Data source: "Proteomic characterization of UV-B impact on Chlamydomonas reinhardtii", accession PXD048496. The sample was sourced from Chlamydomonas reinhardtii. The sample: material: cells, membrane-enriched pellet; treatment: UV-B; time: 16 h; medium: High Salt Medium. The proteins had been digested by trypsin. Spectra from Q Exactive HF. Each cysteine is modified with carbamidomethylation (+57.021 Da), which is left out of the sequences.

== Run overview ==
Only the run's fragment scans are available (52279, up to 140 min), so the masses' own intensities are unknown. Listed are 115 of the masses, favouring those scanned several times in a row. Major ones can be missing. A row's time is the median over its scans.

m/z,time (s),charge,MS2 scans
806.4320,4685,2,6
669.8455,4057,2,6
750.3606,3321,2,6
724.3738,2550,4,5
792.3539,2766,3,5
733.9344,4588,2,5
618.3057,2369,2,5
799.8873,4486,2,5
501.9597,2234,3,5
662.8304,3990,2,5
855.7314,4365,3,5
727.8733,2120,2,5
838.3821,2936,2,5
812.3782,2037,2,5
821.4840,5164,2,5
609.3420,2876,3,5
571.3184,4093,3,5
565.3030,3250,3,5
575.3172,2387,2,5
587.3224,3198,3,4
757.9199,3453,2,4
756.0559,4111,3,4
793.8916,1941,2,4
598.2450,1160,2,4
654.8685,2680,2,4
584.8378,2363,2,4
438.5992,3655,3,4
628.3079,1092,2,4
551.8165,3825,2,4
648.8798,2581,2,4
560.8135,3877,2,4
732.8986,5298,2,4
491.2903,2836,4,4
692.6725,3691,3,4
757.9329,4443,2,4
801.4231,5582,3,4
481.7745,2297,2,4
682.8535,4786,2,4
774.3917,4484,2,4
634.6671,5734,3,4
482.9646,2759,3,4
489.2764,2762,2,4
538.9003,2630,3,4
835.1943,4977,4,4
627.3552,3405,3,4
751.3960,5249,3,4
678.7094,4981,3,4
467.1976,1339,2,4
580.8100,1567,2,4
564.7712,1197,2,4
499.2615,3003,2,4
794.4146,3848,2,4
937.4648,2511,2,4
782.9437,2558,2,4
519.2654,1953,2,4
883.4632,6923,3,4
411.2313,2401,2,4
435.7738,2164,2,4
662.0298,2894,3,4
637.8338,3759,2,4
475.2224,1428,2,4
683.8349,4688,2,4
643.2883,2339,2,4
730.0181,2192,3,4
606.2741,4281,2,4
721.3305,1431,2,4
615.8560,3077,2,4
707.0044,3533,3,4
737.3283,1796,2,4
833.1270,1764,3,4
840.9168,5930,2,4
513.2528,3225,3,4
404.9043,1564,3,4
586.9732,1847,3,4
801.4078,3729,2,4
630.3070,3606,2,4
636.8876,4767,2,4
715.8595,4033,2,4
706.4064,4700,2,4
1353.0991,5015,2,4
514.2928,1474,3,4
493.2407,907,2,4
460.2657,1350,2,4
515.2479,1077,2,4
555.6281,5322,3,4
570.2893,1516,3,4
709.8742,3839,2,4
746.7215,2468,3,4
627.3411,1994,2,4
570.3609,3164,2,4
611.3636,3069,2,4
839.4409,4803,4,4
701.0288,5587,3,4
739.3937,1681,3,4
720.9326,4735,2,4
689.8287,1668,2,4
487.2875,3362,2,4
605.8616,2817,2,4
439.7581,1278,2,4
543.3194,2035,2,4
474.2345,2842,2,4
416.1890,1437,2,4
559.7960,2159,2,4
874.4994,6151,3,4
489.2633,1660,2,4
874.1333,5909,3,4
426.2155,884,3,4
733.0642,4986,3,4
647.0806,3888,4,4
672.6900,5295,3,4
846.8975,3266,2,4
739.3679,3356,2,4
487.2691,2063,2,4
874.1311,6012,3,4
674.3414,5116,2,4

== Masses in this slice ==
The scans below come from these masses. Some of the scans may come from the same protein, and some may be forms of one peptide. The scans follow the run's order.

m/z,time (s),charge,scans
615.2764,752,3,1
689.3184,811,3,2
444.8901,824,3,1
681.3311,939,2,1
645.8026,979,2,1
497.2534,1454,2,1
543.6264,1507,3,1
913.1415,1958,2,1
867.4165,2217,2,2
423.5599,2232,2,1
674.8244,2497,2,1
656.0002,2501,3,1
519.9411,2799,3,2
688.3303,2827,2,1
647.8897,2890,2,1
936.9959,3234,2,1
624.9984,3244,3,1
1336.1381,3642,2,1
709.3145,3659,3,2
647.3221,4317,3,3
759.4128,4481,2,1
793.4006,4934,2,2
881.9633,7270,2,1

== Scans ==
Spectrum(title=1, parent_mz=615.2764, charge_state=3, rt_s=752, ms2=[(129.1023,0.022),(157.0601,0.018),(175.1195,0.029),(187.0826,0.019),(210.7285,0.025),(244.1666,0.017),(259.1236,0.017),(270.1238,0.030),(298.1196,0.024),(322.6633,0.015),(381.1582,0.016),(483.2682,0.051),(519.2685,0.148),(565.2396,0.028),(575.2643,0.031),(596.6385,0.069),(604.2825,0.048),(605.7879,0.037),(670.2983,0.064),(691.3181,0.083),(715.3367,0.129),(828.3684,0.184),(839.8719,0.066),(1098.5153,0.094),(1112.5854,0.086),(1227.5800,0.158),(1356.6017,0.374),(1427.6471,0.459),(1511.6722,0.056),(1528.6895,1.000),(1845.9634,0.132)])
Ranking:
- EWTAEENRHGDVMNR	secure, 99%
Source protein: Uncharacterized protein (CHLRE_17g701700v5, A8IQB8)
Annotation:
175.12 y(1)
298.12 b(2)-H2O
519.27 y(4)
670.30 y(11)-NH3++
691.32 y(6)
828.37 y(7)
1098.52 y(9)
1227.58 y(10)
1356.60 y(11)
1427.65 y(12)
1511.67 y(13)-NH3
1528.69 y(13)

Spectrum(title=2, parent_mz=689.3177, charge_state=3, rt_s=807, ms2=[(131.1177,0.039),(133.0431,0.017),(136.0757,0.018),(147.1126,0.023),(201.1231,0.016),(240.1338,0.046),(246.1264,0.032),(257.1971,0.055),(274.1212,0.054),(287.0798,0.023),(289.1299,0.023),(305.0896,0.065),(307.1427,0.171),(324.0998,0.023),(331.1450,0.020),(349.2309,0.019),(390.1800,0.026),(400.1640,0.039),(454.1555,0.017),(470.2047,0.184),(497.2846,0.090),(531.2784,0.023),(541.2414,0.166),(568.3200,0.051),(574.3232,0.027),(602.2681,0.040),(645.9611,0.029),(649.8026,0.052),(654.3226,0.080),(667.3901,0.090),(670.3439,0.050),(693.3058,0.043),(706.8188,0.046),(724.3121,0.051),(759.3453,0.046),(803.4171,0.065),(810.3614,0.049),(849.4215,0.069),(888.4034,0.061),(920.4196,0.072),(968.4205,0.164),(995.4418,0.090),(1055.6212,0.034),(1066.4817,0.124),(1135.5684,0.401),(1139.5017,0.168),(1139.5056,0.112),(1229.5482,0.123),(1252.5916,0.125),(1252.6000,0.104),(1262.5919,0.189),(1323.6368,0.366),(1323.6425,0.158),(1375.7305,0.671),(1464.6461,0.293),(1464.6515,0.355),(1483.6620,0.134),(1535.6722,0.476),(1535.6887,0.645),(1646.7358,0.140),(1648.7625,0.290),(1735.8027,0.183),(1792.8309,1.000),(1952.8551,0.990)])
Ranking:
- ICGSIASDEGRHEIAYCK	secure, 99%
Source protein: Uncharacterized protein (CHLRE_17g701700v5, A8IQB8)
Annotation:
133.04 immonium C(cam)
136.08 immonium Y
147.11 y(1)
201.12 int. SI
246.13 a(2)
274.12 b(2)
287.08 int. CGS-H2O
289.13 y(2)-H2O
305.09 int. CGS
307.14 y(2)
324.10 int. YC
331.15 b(3)
400.16 b(4)-H2O
470.20 y(3)
541.24 y(4)
654.32 y(5)
706.82 b(13)++
724.31 y(12)-NH3++
759.35 y(13)-H2O++
888.40 y(16)-NH3++
920.42 y(7)
968.42 y(17)-NH3++
1262.59 y(10)
1464.65 y(12)
1535.69 y(13)
1648.76 y(14)
1735.80 y(15)
1792.83 y(16)
1952.86 y(17)

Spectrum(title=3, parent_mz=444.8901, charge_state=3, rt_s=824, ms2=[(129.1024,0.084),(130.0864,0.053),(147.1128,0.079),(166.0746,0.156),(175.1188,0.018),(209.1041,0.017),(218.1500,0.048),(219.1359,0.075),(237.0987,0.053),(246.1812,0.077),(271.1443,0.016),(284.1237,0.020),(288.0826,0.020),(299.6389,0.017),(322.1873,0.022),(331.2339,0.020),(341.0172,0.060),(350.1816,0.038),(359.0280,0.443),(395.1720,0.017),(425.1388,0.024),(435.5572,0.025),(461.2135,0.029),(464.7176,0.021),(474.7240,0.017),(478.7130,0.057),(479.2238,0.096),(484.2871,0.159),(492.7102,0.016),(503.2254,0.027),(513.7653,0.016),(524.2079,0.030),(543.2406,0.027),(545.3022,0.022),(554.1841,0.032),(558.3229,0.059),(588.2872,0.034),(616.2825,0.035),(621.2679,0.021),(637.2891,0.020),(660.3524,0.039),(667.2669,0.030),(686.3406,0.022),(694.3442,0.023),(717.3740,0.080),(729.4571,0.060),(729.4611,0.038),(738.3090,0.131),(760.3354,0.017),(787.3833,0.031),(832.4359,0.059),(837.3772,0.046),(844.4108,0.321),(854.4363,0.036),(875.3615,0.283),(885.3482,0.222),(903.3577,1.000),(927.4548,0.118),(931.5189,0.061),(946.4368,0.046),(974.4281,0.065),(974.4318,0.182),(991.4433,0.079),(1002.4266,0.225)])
Ranking:
- (+27.99)-HALEHGDDVLAK	probable, 90%
Source protein: Uncharacterized protein (CHLRE_17g701700v5, A8IQB8)
Annotation:
129.10 y(1)-H2O
130.09 y(1)-NH3
147.11 y(1)
209.10 a(2)
218.15 y(2)
237.10 b(2)
288.08 int. GDD
299.64 b(5)-H2O++
322.19 a(3)
331.23 y(3)
350.18 b(3)
425.14 int. HGDD
461.21 b(4)-H2O
479.22 b(4)
492.71 b(9)-H2O++
588.29 a(5)
616.28 b(5)
660.35 y(6)
717.37 y(7)
854.44 y(8)
875.36 a(8)
885.35 b(8)-H2O
903.36 b(8)
974.43 a(9)
1002.43 b(9)

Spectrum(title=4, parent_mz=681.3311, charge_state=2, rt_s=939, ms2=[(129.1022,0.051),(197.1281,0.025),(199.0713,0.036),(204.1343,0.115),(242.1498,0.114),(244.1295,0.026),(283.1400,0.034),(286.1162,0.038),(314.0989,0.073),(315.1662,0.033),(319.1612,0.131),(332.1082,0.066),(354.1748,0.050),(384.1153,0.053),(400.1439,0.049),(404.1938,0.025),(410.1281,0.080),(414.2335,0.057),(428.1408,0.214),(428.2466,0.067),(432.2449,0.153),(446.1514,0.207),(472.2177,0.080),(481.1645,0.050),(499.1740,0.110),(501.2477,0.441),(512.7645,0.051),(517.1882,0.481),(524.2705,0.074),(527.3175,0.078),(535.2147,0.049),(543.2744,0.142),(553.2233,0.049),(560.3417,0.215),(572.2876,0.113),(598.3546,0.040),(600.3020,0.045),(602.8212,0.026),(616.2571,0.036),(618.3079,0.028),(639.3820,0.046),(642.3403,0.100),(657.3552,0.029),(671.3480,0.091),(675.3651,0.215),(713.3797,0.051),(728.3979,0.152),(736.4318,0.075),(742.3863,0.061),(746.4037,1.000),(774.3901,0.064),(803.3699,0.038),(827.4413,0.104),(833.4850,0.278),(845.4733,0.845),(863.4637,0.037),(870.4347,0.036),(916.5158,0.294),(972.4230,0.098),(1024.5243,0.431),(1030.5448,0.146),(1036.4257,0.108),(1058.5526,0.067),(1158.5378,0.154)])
Ranking:
- (+27.99)-TSDNAVADKIDGK	probable, 90%
Source protein: Flagellar associated protein (CHLRE_02g081050v5, A0A2K3E0J7)
Annotation:
129.10 y(1)-H2O
199.07 b(2)-H2O
204.13 y(2)
242.15 int. AVA
244.13 int. DK
314.10 b(3)-H2O
315.17 int. ADK
319.16 y(3)
332.11 b(3)
414.23 y(4)-H2O
428.14 b(4)-H2O
432.24 y(4)
446.15 b(4)
499.17 b(5)-H2O
517.19 b(5)
560.34 y(5)
616.26 b(6)
657.36 y(6)-H2O
675.37 y(6)
728.40 y(7)-H2O
746.40 y(7)
845.47 y(8)
916.52 y(9)
1030.54 y(10)

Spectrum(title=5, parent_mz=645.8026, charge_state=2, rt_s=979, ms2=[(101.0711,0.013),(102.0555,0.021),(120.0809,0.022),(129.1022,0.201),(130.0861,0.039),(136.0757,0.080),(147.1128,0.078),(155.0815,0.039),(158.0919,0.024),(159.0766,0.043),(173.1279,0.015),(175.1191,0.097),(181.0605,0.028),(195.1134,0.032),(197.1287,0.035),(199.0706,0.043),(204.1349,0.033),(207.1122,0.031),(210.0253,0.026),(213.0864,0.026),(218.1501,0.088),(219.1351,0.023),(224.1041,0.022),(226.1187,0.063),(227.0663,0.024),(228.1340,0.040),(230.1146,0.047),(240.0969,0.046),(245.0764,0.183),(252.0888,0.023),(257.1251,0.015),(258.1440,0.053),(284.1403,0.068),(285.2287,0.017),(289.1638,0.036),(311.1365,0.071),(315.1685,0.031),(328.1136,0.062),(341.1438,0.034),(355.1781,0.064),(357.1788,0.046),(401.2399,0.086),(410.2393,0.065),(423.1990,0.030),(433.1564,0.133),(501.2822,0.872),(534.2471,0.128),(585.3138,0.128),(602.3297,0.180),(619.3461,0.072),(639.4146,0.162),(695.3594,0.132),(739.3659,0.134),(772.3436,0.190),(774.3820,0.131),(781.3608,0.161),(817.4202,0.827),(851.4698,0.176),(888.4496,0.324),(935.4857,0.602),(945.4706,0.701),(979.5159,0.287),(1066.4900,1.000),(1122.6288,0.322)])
Ranking:
- DETGASQTPWAK	secure, 99%
Source protein: Uncharacterized protein (CHLRE_17g701700v5, A8IQB8)
Annotation:
101.07 immonium Q
102.06 immonium E
129.10 y(1)-H2O
130.09 y(1)-NH3
147.11 y(1)
159.08 int. TG
218.15 y(2)
227.07 b(2)-H2O
230.11 int. QT
245.08 b(2)
284.14 int. PW
328.11 b(3)-H2O
355.18 int. PWA
501.28 y(4)
602.33 y(5)
817.42 y(7)
888.45 y(8)
945.47 y(9)

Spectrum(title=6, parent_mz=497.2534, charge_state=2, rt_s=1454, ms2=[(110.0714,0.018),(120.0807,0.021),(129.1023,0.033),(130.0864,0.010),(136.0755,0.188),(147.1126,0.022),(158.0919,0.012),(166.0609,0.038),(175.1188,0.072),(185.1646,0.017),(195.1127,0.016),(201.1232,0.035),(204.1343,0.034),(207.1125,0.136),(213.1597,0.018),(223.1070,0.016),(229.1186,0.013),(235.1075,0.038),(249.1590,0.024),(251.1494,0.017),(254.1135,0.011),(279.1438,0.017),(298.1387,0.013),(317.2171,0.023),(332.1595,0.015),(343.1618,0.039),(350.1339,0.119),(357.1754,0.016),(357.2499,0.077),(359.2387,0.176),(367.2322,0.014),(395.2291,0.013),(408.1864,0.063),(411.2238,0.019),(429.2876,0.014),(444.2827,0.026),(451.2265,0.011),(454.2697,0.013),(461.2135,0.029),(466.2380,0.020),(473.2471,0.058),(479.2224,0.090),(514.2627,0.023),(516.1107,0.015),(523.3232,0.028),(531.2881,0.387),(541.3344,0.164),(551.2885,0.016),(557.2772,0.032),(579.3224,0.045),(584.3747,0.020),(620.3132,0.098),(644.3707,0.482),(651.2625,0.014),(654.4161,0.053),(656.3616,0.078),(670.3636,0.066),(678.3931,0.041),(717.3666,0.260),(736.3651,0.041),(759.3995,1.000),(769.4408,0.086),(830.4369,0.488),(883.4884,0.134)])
Ranking:
- YADIGDALR	secure, 99%
Source protein: Uncharacterized protein (CHLRE_05g233305v5, A0A2K3DRU1)
Annotation:
136.08 immonium Y
158.09 y(1)-NH3
175.12 y(1)
201.12 int. DI-CO
207.11 a(2)
229.12 int. DI
235.11 b(2)
350.13 b(3)
357.18 int. ADIG
359.24 y(3)
514.26 y(5)-NH3
531.29 y(5)
644.37 y(6)
759.40 y(7)
830.44 y(8)

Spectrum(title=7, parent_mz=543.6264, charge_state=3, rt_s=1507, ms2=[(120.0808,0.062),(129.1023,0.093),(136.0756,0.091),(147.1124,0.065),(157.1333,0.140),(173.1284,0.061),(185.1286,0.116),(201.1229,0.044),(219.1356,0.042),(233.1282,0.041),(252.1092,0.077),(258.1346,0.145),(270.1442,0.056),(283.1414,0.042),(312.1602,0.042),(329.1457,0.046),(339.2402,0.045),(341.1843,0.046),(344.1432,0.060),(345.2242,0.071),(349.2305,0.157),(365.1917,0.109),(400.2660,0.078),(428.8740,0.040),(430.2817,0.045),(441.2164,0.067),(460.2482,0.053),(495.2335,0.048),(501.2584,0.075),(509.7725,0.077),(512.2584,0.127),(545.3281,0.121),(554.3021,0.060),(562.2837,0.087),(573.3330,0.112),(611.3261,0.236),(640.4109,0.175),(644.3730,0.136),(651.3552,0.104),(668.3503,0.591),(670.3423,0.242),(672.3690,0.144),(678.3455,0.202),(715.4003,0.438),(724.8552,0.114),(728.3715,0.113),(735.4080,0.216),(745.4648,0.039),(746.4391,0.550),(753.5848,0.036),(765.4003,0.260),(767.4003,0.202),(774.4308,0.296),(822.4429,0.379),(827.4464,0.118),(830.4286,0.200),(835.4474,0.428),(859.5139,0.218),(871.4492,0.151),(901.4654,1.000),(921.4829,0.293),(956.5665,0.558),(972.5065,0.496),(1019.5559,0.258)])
Ranking:
- NHLFVPGPVNIHER	secure, 99%
Source protein: Aminotransferase class V domain-containing protein (CHLRE_01g005150v5, A8JFY9)
Annotation:
120.08 immonium F
252.11 b(2)
365.19 b(3)
441.22 y(3)
495.23 b(4)-NH3
501.26 y(9)-NH3++
509.77 y(9)++
512.26 b(4)
554.30 y(4)
611.33 b(5)
668.35 y(5)
765.40 b(7)
921.48 y(8)
Probably co-isolated: IAADAALDAVR (2+, m/z 543.30): b(2) 185.13, y(3) 345.22, y(4) 460.25, y(5) 573.33, y(6) 644.37, y(8) 830.43, y(9) 901.47, y(10) 972.51

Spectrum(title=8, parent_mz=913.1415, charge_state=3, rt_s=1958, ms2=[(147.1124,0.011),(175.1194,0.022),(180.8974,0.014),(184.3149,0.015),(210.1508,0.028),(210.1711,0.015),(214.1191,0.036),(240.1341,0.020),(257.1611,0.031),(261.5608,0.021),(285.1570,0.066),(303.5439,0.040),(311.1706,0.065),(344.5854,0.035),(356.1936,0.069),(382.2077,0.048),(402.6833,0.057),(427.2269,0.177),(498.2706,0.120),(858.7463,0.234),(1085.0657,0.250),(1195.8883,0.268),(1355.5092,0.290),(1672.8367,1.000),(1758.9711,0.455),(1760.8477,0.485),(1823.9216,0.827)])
Ranking:
- AAAAAAAAPAAGTVASGEPTEVVELGSNKR	probable, 90%
Source protein: DEK-C domain-containing protein (CHLRE_07g325722v5, A0A2K3DJD3)
Annotation:
175.12 y(1)
214.12 b(3)
240.13 int. AAP
257.16 a(4)
285.16 b(4)
311.17 int. AAAP
356.19 b(5)
427.23 b(6)
498.27 b(7)
1085.07 y(22)++
1672.84 y(16)

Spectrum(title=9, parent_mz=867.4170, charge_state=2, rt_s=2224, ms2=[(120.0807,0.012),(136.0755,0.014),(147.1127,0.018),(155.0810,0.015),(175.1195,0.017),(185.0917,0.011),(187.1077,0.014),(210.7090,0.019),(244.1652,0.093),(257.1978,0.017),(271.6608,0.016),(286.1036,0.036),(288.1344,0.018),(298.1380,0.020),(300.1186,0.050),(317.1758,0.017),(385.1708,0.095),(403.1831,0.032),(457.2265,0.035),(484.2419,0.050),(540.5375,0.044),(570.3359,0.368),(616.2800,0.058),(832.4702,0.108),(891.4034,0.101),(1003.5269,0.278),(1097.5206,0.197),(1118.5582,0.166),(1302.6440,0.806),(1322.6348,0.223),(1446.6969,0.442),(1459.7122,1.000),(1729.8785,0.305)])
Ranking:
- WTGSPSDGNYVPQLGR	probable, 90%
Source protein: Flagellar associated protein (CHLRE_02g077800v5, A0A2K3E0C1)
Annotation:
136.08 immonium Y
175.12 y(1)
185.09 int. SP
288.13 b(2)
300.12 int. PSD
570.34 y(5)
832.47 y(7)
1003.53 y(9)
1118.56 y(10)
1302.64 y(12)
1446.70 y(14)

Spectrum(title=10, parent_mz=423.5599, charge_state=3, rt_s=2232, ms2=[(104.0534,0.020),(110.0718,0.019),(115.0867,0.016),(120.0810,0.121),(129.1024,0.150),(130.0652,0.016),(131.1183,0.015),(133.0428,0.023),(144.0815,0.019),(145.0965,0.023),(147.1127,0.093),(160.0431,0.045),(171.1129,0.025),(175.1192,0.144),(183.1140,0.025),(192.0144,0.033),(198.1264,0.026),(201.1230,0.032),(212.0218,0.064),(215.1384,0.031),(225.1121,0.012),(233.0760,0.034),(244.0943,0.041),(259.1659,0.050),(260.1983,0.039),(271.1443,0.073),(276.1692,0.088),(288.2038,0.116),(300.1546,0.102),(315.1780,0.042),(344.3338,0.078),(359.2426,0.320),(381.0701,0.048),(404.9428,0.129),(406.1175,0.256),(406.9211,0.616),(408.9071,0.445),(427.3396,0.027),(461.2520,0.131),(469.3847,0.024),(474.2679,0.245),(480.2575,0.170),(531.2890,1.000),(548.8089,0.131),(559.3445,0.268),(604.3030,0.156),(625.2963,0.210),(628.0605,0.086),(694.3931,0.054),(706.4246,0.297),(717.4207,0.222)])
Relative to scan 6, the neutral mass is about 275.17 Da heavier. Recurring here: scan 6's y(1), y(3) and y(5). Shifted by that mass: that scan's b(3) to 625.30 (b(5) here).
Ranking:
- FKYADIGDALR	secure, 99%
Source protein: Uncharacterized protein (CHLRE_05g233305v5, A0A2K3DRU1)
Annotation:
120.08 immonium F
175.12 y(1)
244.09 int. GDA
276.17 b(2)
288.20 y(2)
300.15 int. ADI
359.24 y(3)
474.27 y(4)
531.29 y(5)
625.30 b(5)

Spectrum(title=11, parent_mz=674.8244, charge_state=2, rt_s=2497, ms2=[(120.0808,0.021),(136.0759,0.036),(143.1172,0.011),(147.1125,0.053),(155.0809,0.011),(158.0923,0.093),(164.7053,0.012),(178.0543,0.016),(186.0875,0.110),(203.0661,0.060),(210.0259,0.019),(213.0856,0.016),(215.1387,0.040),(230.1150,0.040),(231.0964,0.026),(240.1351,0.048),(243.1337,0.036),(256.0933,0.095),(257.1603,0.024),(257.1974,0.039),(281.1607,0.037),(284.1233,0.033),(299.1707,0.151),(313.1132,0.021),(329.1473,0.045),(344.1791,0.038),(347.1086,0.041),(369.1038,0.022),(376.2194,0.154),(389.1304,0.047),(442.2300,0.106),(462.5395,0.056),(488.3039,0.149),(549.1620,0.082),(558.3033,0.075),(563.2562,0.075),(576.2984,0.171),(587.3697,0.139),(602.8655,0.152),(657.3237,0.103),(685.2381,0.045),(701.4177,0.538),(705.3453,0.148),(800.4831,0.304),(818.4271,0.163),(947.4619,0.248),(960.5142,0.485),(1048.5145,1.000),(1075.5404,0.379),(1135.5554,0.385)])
Ranking:
- N(+0.98)SADCVNVDLLK	secure, 98%
Source protein: Flagellar associated protein (CHLRE_02g081050v5, A0A2K3E0J7)
Annotation:
147.11 y(1)
203.07 b(2)
256.09 b(3)-H2O
329.15 int. NVD
389.13 b(4)
442.23 int. NVDL
488.30 y(4)
549.16 b(5)
587.37 y(5)
701.42 y(6)
800.48 y(7)
960.51 y(8)
1075.54 y(9)

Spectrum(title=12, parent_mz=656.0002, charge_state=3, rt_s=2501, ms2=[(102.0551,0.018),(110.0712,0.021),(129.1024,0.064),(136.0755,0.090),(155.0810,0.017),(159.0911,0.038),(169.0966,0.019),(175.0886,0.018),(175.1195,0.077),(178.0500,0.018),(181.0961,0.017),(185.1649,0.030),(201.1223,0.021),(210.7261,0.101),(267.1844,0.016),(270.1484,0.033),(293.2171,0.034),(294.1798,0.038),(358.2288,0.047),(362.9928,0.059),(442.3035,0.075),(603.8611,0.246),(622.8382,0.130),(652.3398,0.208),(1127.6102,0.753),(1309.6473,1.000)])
Ranking: unidentified

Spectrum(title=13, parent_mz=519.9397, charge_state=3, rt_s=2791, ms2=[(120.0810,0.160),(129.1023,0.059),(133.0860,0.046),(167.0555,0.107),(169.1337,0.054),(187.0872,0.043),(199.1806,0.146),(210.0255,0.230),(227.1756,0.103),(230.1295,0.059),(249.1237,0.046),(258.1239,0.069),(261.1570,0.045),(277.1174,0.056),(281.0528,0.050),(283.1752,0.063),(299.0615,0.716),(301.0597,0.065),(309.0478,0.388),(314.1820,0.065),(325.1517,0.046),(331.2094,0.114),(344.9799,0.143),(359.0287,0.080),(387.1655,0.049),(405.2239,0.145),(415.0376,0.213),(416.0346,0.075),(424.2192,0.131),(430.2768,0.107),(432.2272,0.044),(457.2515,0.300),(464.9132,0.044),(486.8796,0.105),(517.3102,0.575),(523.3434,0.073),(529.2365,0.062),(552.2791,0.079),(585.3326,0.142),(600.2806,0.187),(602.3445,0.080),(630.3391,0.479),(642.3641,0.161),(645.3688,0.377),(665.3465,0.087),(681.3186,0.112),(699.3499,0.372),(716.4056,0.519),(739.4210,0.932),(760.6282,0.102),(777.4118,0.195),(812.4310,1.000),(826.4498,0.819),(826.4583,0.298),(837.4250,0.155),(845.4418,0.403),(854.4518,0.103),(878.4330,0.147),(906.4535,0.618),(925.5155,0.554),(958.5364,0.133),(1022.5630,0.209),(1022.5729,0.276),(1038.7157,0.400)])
Ranking:
- AWEAAALEAQSVGVR	secure, 99%
Source protein: Uncharacterized protein (CHLRE_05g233305v5, A0A2K3DRU1)
Annotation:
230.13 a(2)
258.12 b(2)
314.18 y(3)-NH3
331.21 y(3)
387.17 b(3)
430.28 y(4)
517.31 y(5)
529.24 b(5)
600.28 b(6)
645.37 y(6)
716.41 y(7)
845.44 y(8)
958.54 y(9)
Probably co-isolated: ILLFQYNK (2+, m/z 519.80): b(2) 227.18, y(2) 261.16, y(3) 424.22, y(4) 552.28, y(5) 699.35, y(6) 812.43, y(7) 925.52

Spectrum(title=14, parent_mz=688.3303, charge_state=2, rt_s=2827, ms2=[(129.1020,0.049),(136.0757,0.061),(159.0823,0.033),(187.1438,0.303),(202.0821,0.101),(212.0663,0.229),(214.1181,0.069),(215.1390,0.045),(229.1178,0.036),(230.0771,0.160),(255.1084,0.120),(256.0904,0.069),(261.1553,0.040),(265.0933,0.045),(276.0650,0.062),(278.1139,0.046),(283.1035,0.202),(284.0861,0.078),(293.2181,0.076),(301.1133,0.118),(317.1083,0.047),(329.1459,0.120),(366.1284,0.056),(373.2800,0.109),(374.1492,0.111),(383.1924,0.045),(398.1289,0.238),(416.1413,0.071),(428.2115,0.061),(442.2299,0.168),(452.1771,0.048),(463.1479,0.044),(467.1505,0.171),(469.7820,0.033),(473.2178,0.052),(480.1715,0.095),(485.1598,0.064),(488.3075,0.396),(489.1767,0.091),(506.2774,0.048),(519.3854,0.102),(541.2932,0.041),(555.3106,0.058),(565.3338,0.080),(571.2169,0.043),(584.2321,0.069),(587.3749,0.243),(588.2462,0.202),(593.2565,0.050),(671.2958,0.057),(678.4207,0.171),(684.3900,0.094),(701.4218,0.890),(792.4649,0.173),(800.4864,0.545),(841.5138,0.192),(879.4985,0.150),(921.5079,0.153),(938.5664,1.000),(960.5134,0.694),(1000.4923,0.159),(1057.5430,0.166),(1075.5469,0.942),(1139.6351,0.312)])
Relative to scan 11, this peptide measures about 27.01 Da heavier. Shared peaks include scan 11's y(4), y(5), y(6), y(7), y(8) and y(9). Moved by the same mass: scan 11's b(2) to 230.08, b(4) to 416.14.
Ranking:
- (+27.99)-NSADCVNVDLLK	probable, 85%
Source protein: Flagellar associated protein (CHLRE_02g081050v5, A0A2K3E0J7)
Annotation:
129.10 y(1)-H2O
202.08 a(2)
212.07 b(2)-H2O
214.12 int. VN
229.12 int. DL
230.08 b(2)
276.07 int. DC
283.10 b(3)-H2O
284.09 b(3)-NH3
301.11 b(3)
329.15 int. NVD
373.28 y(3)
374.15 int. CVN
398.13 b(4)-H2O
416.14 b(4)
428.21 int. VNVD
442.23 int. NVDL
473.22 int. CVNV
488.31 y(4)
489.18 int. DCVN
587.37 y(5)
684.39 y(6)-NH3
701.42 y(6)
800.49 y(7)
960.51 y(8)
1057.54 y(9)-H2O
1075.55 y(9)

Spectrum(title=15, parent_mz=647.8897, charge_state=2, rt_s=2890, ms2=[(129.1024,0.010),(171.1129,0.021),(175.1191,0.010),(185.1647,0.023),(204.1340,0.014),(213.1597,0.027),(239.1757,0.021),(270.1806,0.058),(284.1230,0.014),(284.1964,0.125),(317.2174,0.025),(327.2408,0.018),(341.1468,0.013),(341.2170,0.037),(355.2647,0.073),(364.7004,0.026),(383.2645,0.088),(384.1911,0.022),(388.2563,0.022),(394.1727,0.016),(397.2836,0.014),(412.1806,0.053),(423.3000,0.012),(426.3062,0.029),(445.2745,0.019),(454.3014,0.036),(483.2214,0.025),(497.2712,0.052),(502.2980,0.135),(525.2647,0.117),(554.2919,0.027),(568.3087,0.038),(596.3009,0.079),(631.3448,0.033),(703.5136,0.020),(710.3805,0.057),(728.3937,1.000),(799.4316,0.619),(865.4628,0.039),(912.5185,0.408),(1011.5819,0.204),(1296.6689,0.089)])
Ranking:
- IGIVLAPEGGALGK	secure, 99%
Source protein: Uncharacterized protein (CHLRE_05g233305v5, A0A2K3DRU1)
Annotation:
129.10 y(1)-H2O
171.11 b(2)
185.16 int. IV-CO
204.13 y(2)
213.16 int. IV
270.18 int. GIV
284.12 int. PEG
284.20 b(3)
317.22 y(3)
341.15 int. PEGG
364.70 y(8)++
383.26 b(4)
388.26 y(4)
397.28 int. IVLA
412.18 int. PEGGA
445.27 y(5)
502.30 y(6)
525.26 int. PEGGAL
631.34 y(7)
710.38 y(8)-H2O
728.39 y(8)
799.43 y(9)
912.52 y(10)
1011.58 y(11)

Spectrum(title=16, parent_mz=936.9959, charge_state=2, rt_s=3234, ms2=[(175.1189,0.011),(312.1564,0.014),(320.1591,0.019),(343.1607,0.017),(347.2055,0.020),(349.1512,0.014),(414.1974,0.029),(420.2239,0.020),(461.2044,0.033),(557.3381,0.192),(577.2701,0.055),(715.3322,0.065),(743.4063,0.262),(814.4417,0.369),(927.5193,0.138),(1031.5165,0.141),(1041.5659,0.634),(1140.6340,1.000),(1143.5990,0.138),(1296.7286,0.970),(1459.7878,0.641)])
Ranking:
- GVEGAYGVVNLAGEPIATR	secure, 99%
Source protein: Uncharacterized protein (CHLRE_05g233305v5, A0A2K3DRU1)
Annotation:
175.12 y(1)
320.16 int. YGV
343.16 b(4)
347.21 y(3)
349.15 int. GAYG
414.20 b(5)
557.34 y(5)
743.41 y(7)
814.44 y(8)
927.52 y(9)
1041.57 y(10)
1140.63 y(11)
1296.73 y(13)
1459.79 y(14)

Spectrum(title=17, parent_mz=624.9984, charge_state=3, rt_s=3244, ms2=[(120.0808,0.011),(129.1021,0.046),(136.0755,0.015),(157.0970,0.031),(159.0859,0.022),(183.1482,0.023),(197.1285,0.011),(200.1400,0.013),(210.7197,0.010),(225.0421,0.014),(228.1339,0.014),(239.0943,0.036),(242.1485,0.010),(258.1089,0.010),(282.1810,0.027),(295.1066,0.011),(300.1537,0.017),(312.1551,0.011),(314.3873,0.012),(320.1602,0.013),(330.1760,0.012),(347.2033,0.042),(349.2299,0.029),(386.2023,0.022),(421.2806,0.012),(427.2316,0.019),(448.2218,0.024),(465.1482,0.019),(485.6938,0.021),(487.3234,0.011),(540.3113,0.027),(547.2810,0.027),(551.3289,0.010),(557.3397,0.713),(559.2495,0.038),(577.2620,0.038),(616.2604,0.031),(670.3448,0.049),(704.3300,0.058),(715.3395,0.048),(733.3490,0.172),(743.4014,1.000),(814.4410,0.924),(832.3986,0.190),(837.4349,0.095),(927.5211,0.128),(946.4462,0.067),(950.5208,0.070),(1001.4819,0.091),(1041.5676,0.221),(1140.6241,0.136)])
The same neutral mass as scan 16, at another charge and at about the same time. The peaks in common include that scan's y(3), y(5), y(7), y(8), y(9), y(10) and y(11).
Ranking:
- GVEGAYGVVNLAGEPIATR	secure, 99%
Source protein: Uncharacterized protein (CHLRE_05g233305v5, A0A2K3DRU1)
Annotation:
129.10 a(2)
136.08 immonium Y
157.10 b(2)
200.14 int. NL-CO
228.13 int. NL
242.15 int. LAG
258.11 int. EGA
282.18 int. PIA
320.16 int. YGV
330.18 y(3)-NH3
347.20 y(3)
540.31 y(5)-NH3
557.34 y(5)
559.25 b(6)-H2O
577.26 b(6)
715.34 b(8)-H2O
733.35 b(8)
743.40 y(7)
814.44 y(8)
927.52 y(9)
1041.57 y(10)
1140.62 y(11)

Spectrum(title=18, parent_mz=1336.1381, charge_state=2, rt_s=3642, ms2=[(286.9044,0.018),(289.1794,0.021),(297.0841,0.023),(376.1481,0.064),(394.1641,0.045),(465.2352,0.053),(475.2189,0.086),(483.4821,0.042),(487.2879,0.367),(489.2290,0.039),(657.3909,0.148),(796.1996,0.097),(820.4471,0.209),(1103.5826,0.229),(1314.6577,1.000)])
Ranking:
- ETYVLYQCGTAAPNPADYGLPAATK	probable, 90%
Source protein: Flagellar associated protein (CHLRE_02g081050v5, A0A2K3E0J7)
Annotation:
376.15 b(3)-H2O
394.16 b(3)
475.22 b(4)-H2O
487.29 y(5)
657.39 y(7)
820.45 y(8)
1103.58 y(11)
1314.66 y(13)

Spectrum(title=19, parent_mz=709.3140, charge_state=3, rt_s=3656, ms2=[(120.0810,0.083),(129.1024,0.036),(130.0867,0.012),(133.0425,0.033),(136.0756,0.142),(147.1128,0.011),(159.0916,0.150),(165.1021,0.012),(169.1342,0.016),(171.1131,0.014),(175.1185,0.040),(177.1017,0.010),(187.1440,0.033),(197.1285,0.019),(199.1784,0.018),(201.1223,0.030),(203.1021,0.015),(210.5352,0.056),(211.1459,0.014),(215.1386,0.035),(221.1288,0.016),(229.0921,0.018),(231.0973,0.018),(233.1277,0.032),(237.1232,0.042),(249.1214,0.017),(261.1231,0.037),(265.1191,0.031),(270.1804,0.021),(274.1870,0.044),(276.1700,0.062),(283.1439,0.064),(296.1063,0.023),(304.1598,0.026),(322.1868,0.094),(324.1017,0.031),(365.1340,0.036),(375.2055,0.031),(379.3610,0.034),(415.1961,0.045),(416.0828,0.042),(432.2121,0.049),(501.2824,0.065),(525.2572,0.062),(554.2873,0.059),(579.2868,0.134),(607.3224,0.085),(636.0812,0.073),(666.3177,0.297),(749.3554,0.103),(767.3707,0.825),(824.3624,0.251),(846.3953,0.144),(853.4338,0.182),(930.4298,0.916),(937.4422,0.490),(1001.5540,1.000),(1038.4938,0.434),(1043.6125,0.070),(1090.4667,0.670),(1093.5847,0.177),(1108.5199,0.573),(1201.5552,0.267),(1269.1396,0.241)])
Ranking:
- TENNPYLGFCYTSFQER	secure, 99%
Source protein: Uncharacterized protein (CHLRE_17g701700v5, A8IQB8)
Annotation:
120.08 immonium F
133.04 immonium C(cam)
136.08 immonium Y
175.12 y(1)
203.10 a(2)
231.10 b(2)
304.16 y(2)
415.20 y(3)-NH3
579.29 y(4)
666.32 y(5)
749.36 y(6)-H2O
767.37 y(6)
930.43 y(7)
1090.47 y(8)

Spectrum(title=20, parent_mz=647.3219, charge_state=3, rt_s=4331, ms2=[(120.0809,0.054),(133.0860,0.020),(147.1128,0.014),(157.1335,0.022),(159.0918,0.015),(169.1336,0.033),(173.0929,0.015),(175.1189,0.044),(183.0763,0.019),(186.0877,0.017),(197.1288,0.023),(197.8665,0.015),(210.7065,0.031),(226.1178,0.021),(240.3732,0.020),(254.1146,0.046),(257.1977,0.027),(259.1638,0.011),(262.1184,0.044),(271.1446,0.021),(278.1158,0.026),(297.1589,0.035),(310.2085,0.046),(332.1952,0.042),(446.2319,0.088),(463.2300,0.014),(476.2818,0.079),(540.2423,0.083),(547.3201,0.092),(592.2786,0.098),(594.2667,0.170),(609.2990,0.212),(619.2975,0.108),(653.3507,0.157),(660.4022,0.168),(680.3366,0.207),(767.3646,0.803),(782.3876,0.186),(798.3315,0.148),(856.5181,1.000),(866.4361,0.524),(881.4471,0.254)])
Ranking:
- EAAANTAFNAIVSAYNANK	probable, 90%
Source protein: Flagellar associated protein (CHLRE_02g081050v5, A0A2K3E0J7)
Annotation:
120.08 immonium F
147.11 y(1)
173.09 a(2)
183.08 b(2)-H2O
186.09 int. AN
254.11 b(3)-H2O
262.12 int. FN
278.12 int. YN
332.20 y(3)
446.23 y(4)
540.24 b(6)-H2O
592.28 y(5)-NH3
609.30 y(5)
680.34 y(6)
767.36 y(7)
866.44 y(8)

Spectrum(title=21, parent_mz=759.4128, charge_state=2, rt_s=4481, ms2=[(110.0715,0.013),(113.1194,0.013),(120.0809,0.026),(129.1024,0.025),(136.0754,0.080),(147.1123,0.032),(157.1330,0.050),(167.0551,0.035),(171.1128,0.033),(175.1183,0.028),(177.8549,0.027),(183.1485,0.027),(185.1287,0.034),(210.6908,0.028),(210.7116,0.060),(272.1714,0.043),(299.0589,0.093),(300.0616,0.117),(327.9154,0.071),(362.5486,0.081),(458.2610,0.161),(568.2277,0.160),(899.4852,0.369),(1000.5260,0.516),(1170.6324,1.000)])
Ranking:
- ALYGLTDAAALTD(-18.01)LK	outside chance, 30%
- ALYGLTDAAALT(-18.01)DLK	outside chance, 5%
Source protein: Flagellar associated protein (CHLRE_02g081050v5, A0A2K3E0J7), if the peptide is right
Annotation for the first candidate:
129.10 y(1)-H2O
136.08 immonium Y
147.11 y(1)
157.13 a(2)
171.11 int. GL
185.13 b(2)
458.26 y(4)
899.49 y(9)
1000.53 y(10)
1170.63 y(12)

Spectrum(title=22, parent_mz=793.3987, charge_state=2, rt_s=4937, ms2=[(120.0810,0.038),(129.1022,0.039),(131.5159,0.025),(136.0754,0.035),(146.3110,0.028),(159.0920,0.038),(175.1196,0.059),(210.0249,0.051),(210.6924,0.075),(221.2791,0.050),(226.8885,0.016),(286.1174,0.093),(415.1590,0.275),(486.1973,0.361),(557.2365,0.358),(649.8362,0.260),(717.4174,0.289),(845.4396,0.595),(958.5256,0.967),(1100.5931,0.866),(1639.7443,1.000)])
Relative to scan 13, the neutral mass is about 27.99 Da heavier. Recurring here: that scan's y(8) and y(9). Moved by the same mass: scan 13's b(2) to 286.12, b(3) to 415.16.
Ranking:
- (+27.99)-AWEAAALEAQSVGVR	probable, 90%
Source protein: Uncharacterized protein (CHLRE_05g233305v5, A0A2K3DRU1)
Annotation:
159.09 immonium W
175.12 y(1)
286.12 b(2)
415.16 b(3)
486.20 b(4)
557.24 b(5)
845.44 y(8)
958.53 y(9)
1100.59 y(11)

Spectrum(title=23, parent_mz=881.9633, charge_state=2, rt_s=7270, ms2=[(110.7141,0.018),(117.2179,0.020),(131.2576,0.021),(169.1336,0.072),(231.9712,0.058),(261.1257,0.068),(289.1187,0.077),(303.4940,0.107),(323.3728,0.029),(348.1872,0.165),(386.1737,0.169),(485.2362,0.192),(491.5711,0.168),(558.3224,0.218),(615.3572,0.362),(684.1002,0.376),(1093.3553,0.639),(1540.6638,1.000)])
Ranking:
- (+27.99)-M(+15.99)LPVFQIFAGGPLGSGK	uncertain, 40%
Source protein: Uncharacterized protein (CHLRE_05g233305v5, A0A2K3DRU1), if the peptide is right
Annotation:
261.13 a(2)
289.12 b(2)
348.19 y(4)
386.17 b(3)
485.24 b(4)
558.32 y(6)
615.36 y(7)

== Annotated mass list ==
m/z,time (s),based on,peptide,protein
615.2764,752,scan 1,EWTAEENRHGDVMNR,Uncharacterized protein (A8IQB8)
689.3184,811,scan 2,ICGSIASDEGRHEIAYCK,Uncharacterized protein (A8IQB8)
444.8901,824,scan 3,(+27.99)-HALEHGDDVLAK,Uncharacterized protein (A8IQB8)
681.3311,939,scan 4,(+27.99)-TSDNAVADKIDGK,Flagellar associated protein (A0A2K3E0J7)
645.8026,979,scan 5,DETGASQTPWAK,Uncharacterized protein (A8IQB8)
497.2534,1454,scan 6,YADIGDALR,Uncharacterized protein (A0A2K3DRU1)
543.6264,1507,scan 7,NHLFVPGPVNIHER,Aminotransferase class V domain-containing protein (A8JFY9)
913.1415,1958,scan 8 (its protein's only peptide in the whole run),AAAAAAAAPAAGTVASGEPTEVVELGSNKR,DEK-C domain-containing protein (A0A2K3DJD3) (rests on one peptide)
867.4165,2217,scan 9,WTGSPSDGNYVPQLGR,Flagellar associated protein (A0A2K3E0C1)
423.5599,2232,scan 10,FKYADIGDALR,Uncharacterized protein (A0A2K3DRU1)
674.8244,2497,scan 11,N(+0.98)SADCVNVDLLK,Flagellar associated protein (A0A2K3E0J7)
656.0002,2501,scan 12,not assigned,-
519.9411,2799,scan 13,AWEAAALEAQSVGVR,Uncharacterized protein (A0A2K3DRU1)
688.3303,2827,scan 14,(+27.99)-NSADCVNVDLLK,Flagellar associated protein (A0A2K3E0J7)
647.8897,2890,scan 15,IGIVLAPEGGALGK,Uncharacterized protein (A0A2K3DRU1)
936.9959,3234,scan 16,GVEGAYGVVNLAGEPIATR,Uncharacterized protein (A0A2K3DRU1)
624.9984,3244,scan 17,GVEGAYGVVNLAGEPIATR,Uncharacterized protein (A0A2K3DRU1)
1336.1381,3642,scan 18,ETYVLYQCGTAAPNPADYGLPAATK,Flagellar associated protein (A0A2K3E0J7)
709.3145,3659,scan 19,TENNPYLGFCYTSFQER,Uncharacterized protein (A8IQB8)
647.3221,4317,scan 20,EAAANTAFNAIVSAYNANK,Flagellar associated protein (A0A2K3E0J7)
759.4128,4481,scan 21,ALYGLTDAAALTD(-18.01)LK (only a guess),"Flagellar associated protein (A0A2K3E0J7), if the peptide is right"
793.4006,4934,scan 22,(+27.99)-AWEAAALEAQSVGVR,Uncharacterized protein (A0A2K3DRU1)
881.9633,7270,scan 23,(+27.99)-M(+15.99)LPVFQIFAGGPLGSGK (only a guess),"Uncharacterized protein (A0A2K3DRU1), if the peptide is right"

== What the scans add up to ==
- Scans 1, 2, 3, 5 and 19: 5 peptides of Uncharacterized protein (CHLRE_17g701700v5, A8IQB8). These scans cover residues 154-165, 169-183, 212-228 and 240-269 of its 401 residues.
- Scans 4, 11, 14, 18 and 20: 4 peptides of Flagellar associated protein (CHLRE_02g081050v5, A0A2K3E0J7). These scans cover residues 25-36, 89-113, 165-177 and 218-236 of its 529 residues. Scan 21 may belong here too.
- Scans 6, 10, 13, 15, 16, 17 and 22: 5 peptides of Uncharacterized protein (CHLRE_05g233305v5, A0A2K3DRU1). These scans cover residues 144-162, 232-246, 252-265 and 373-383 of its 390 residues. Scan 23 may belong here too.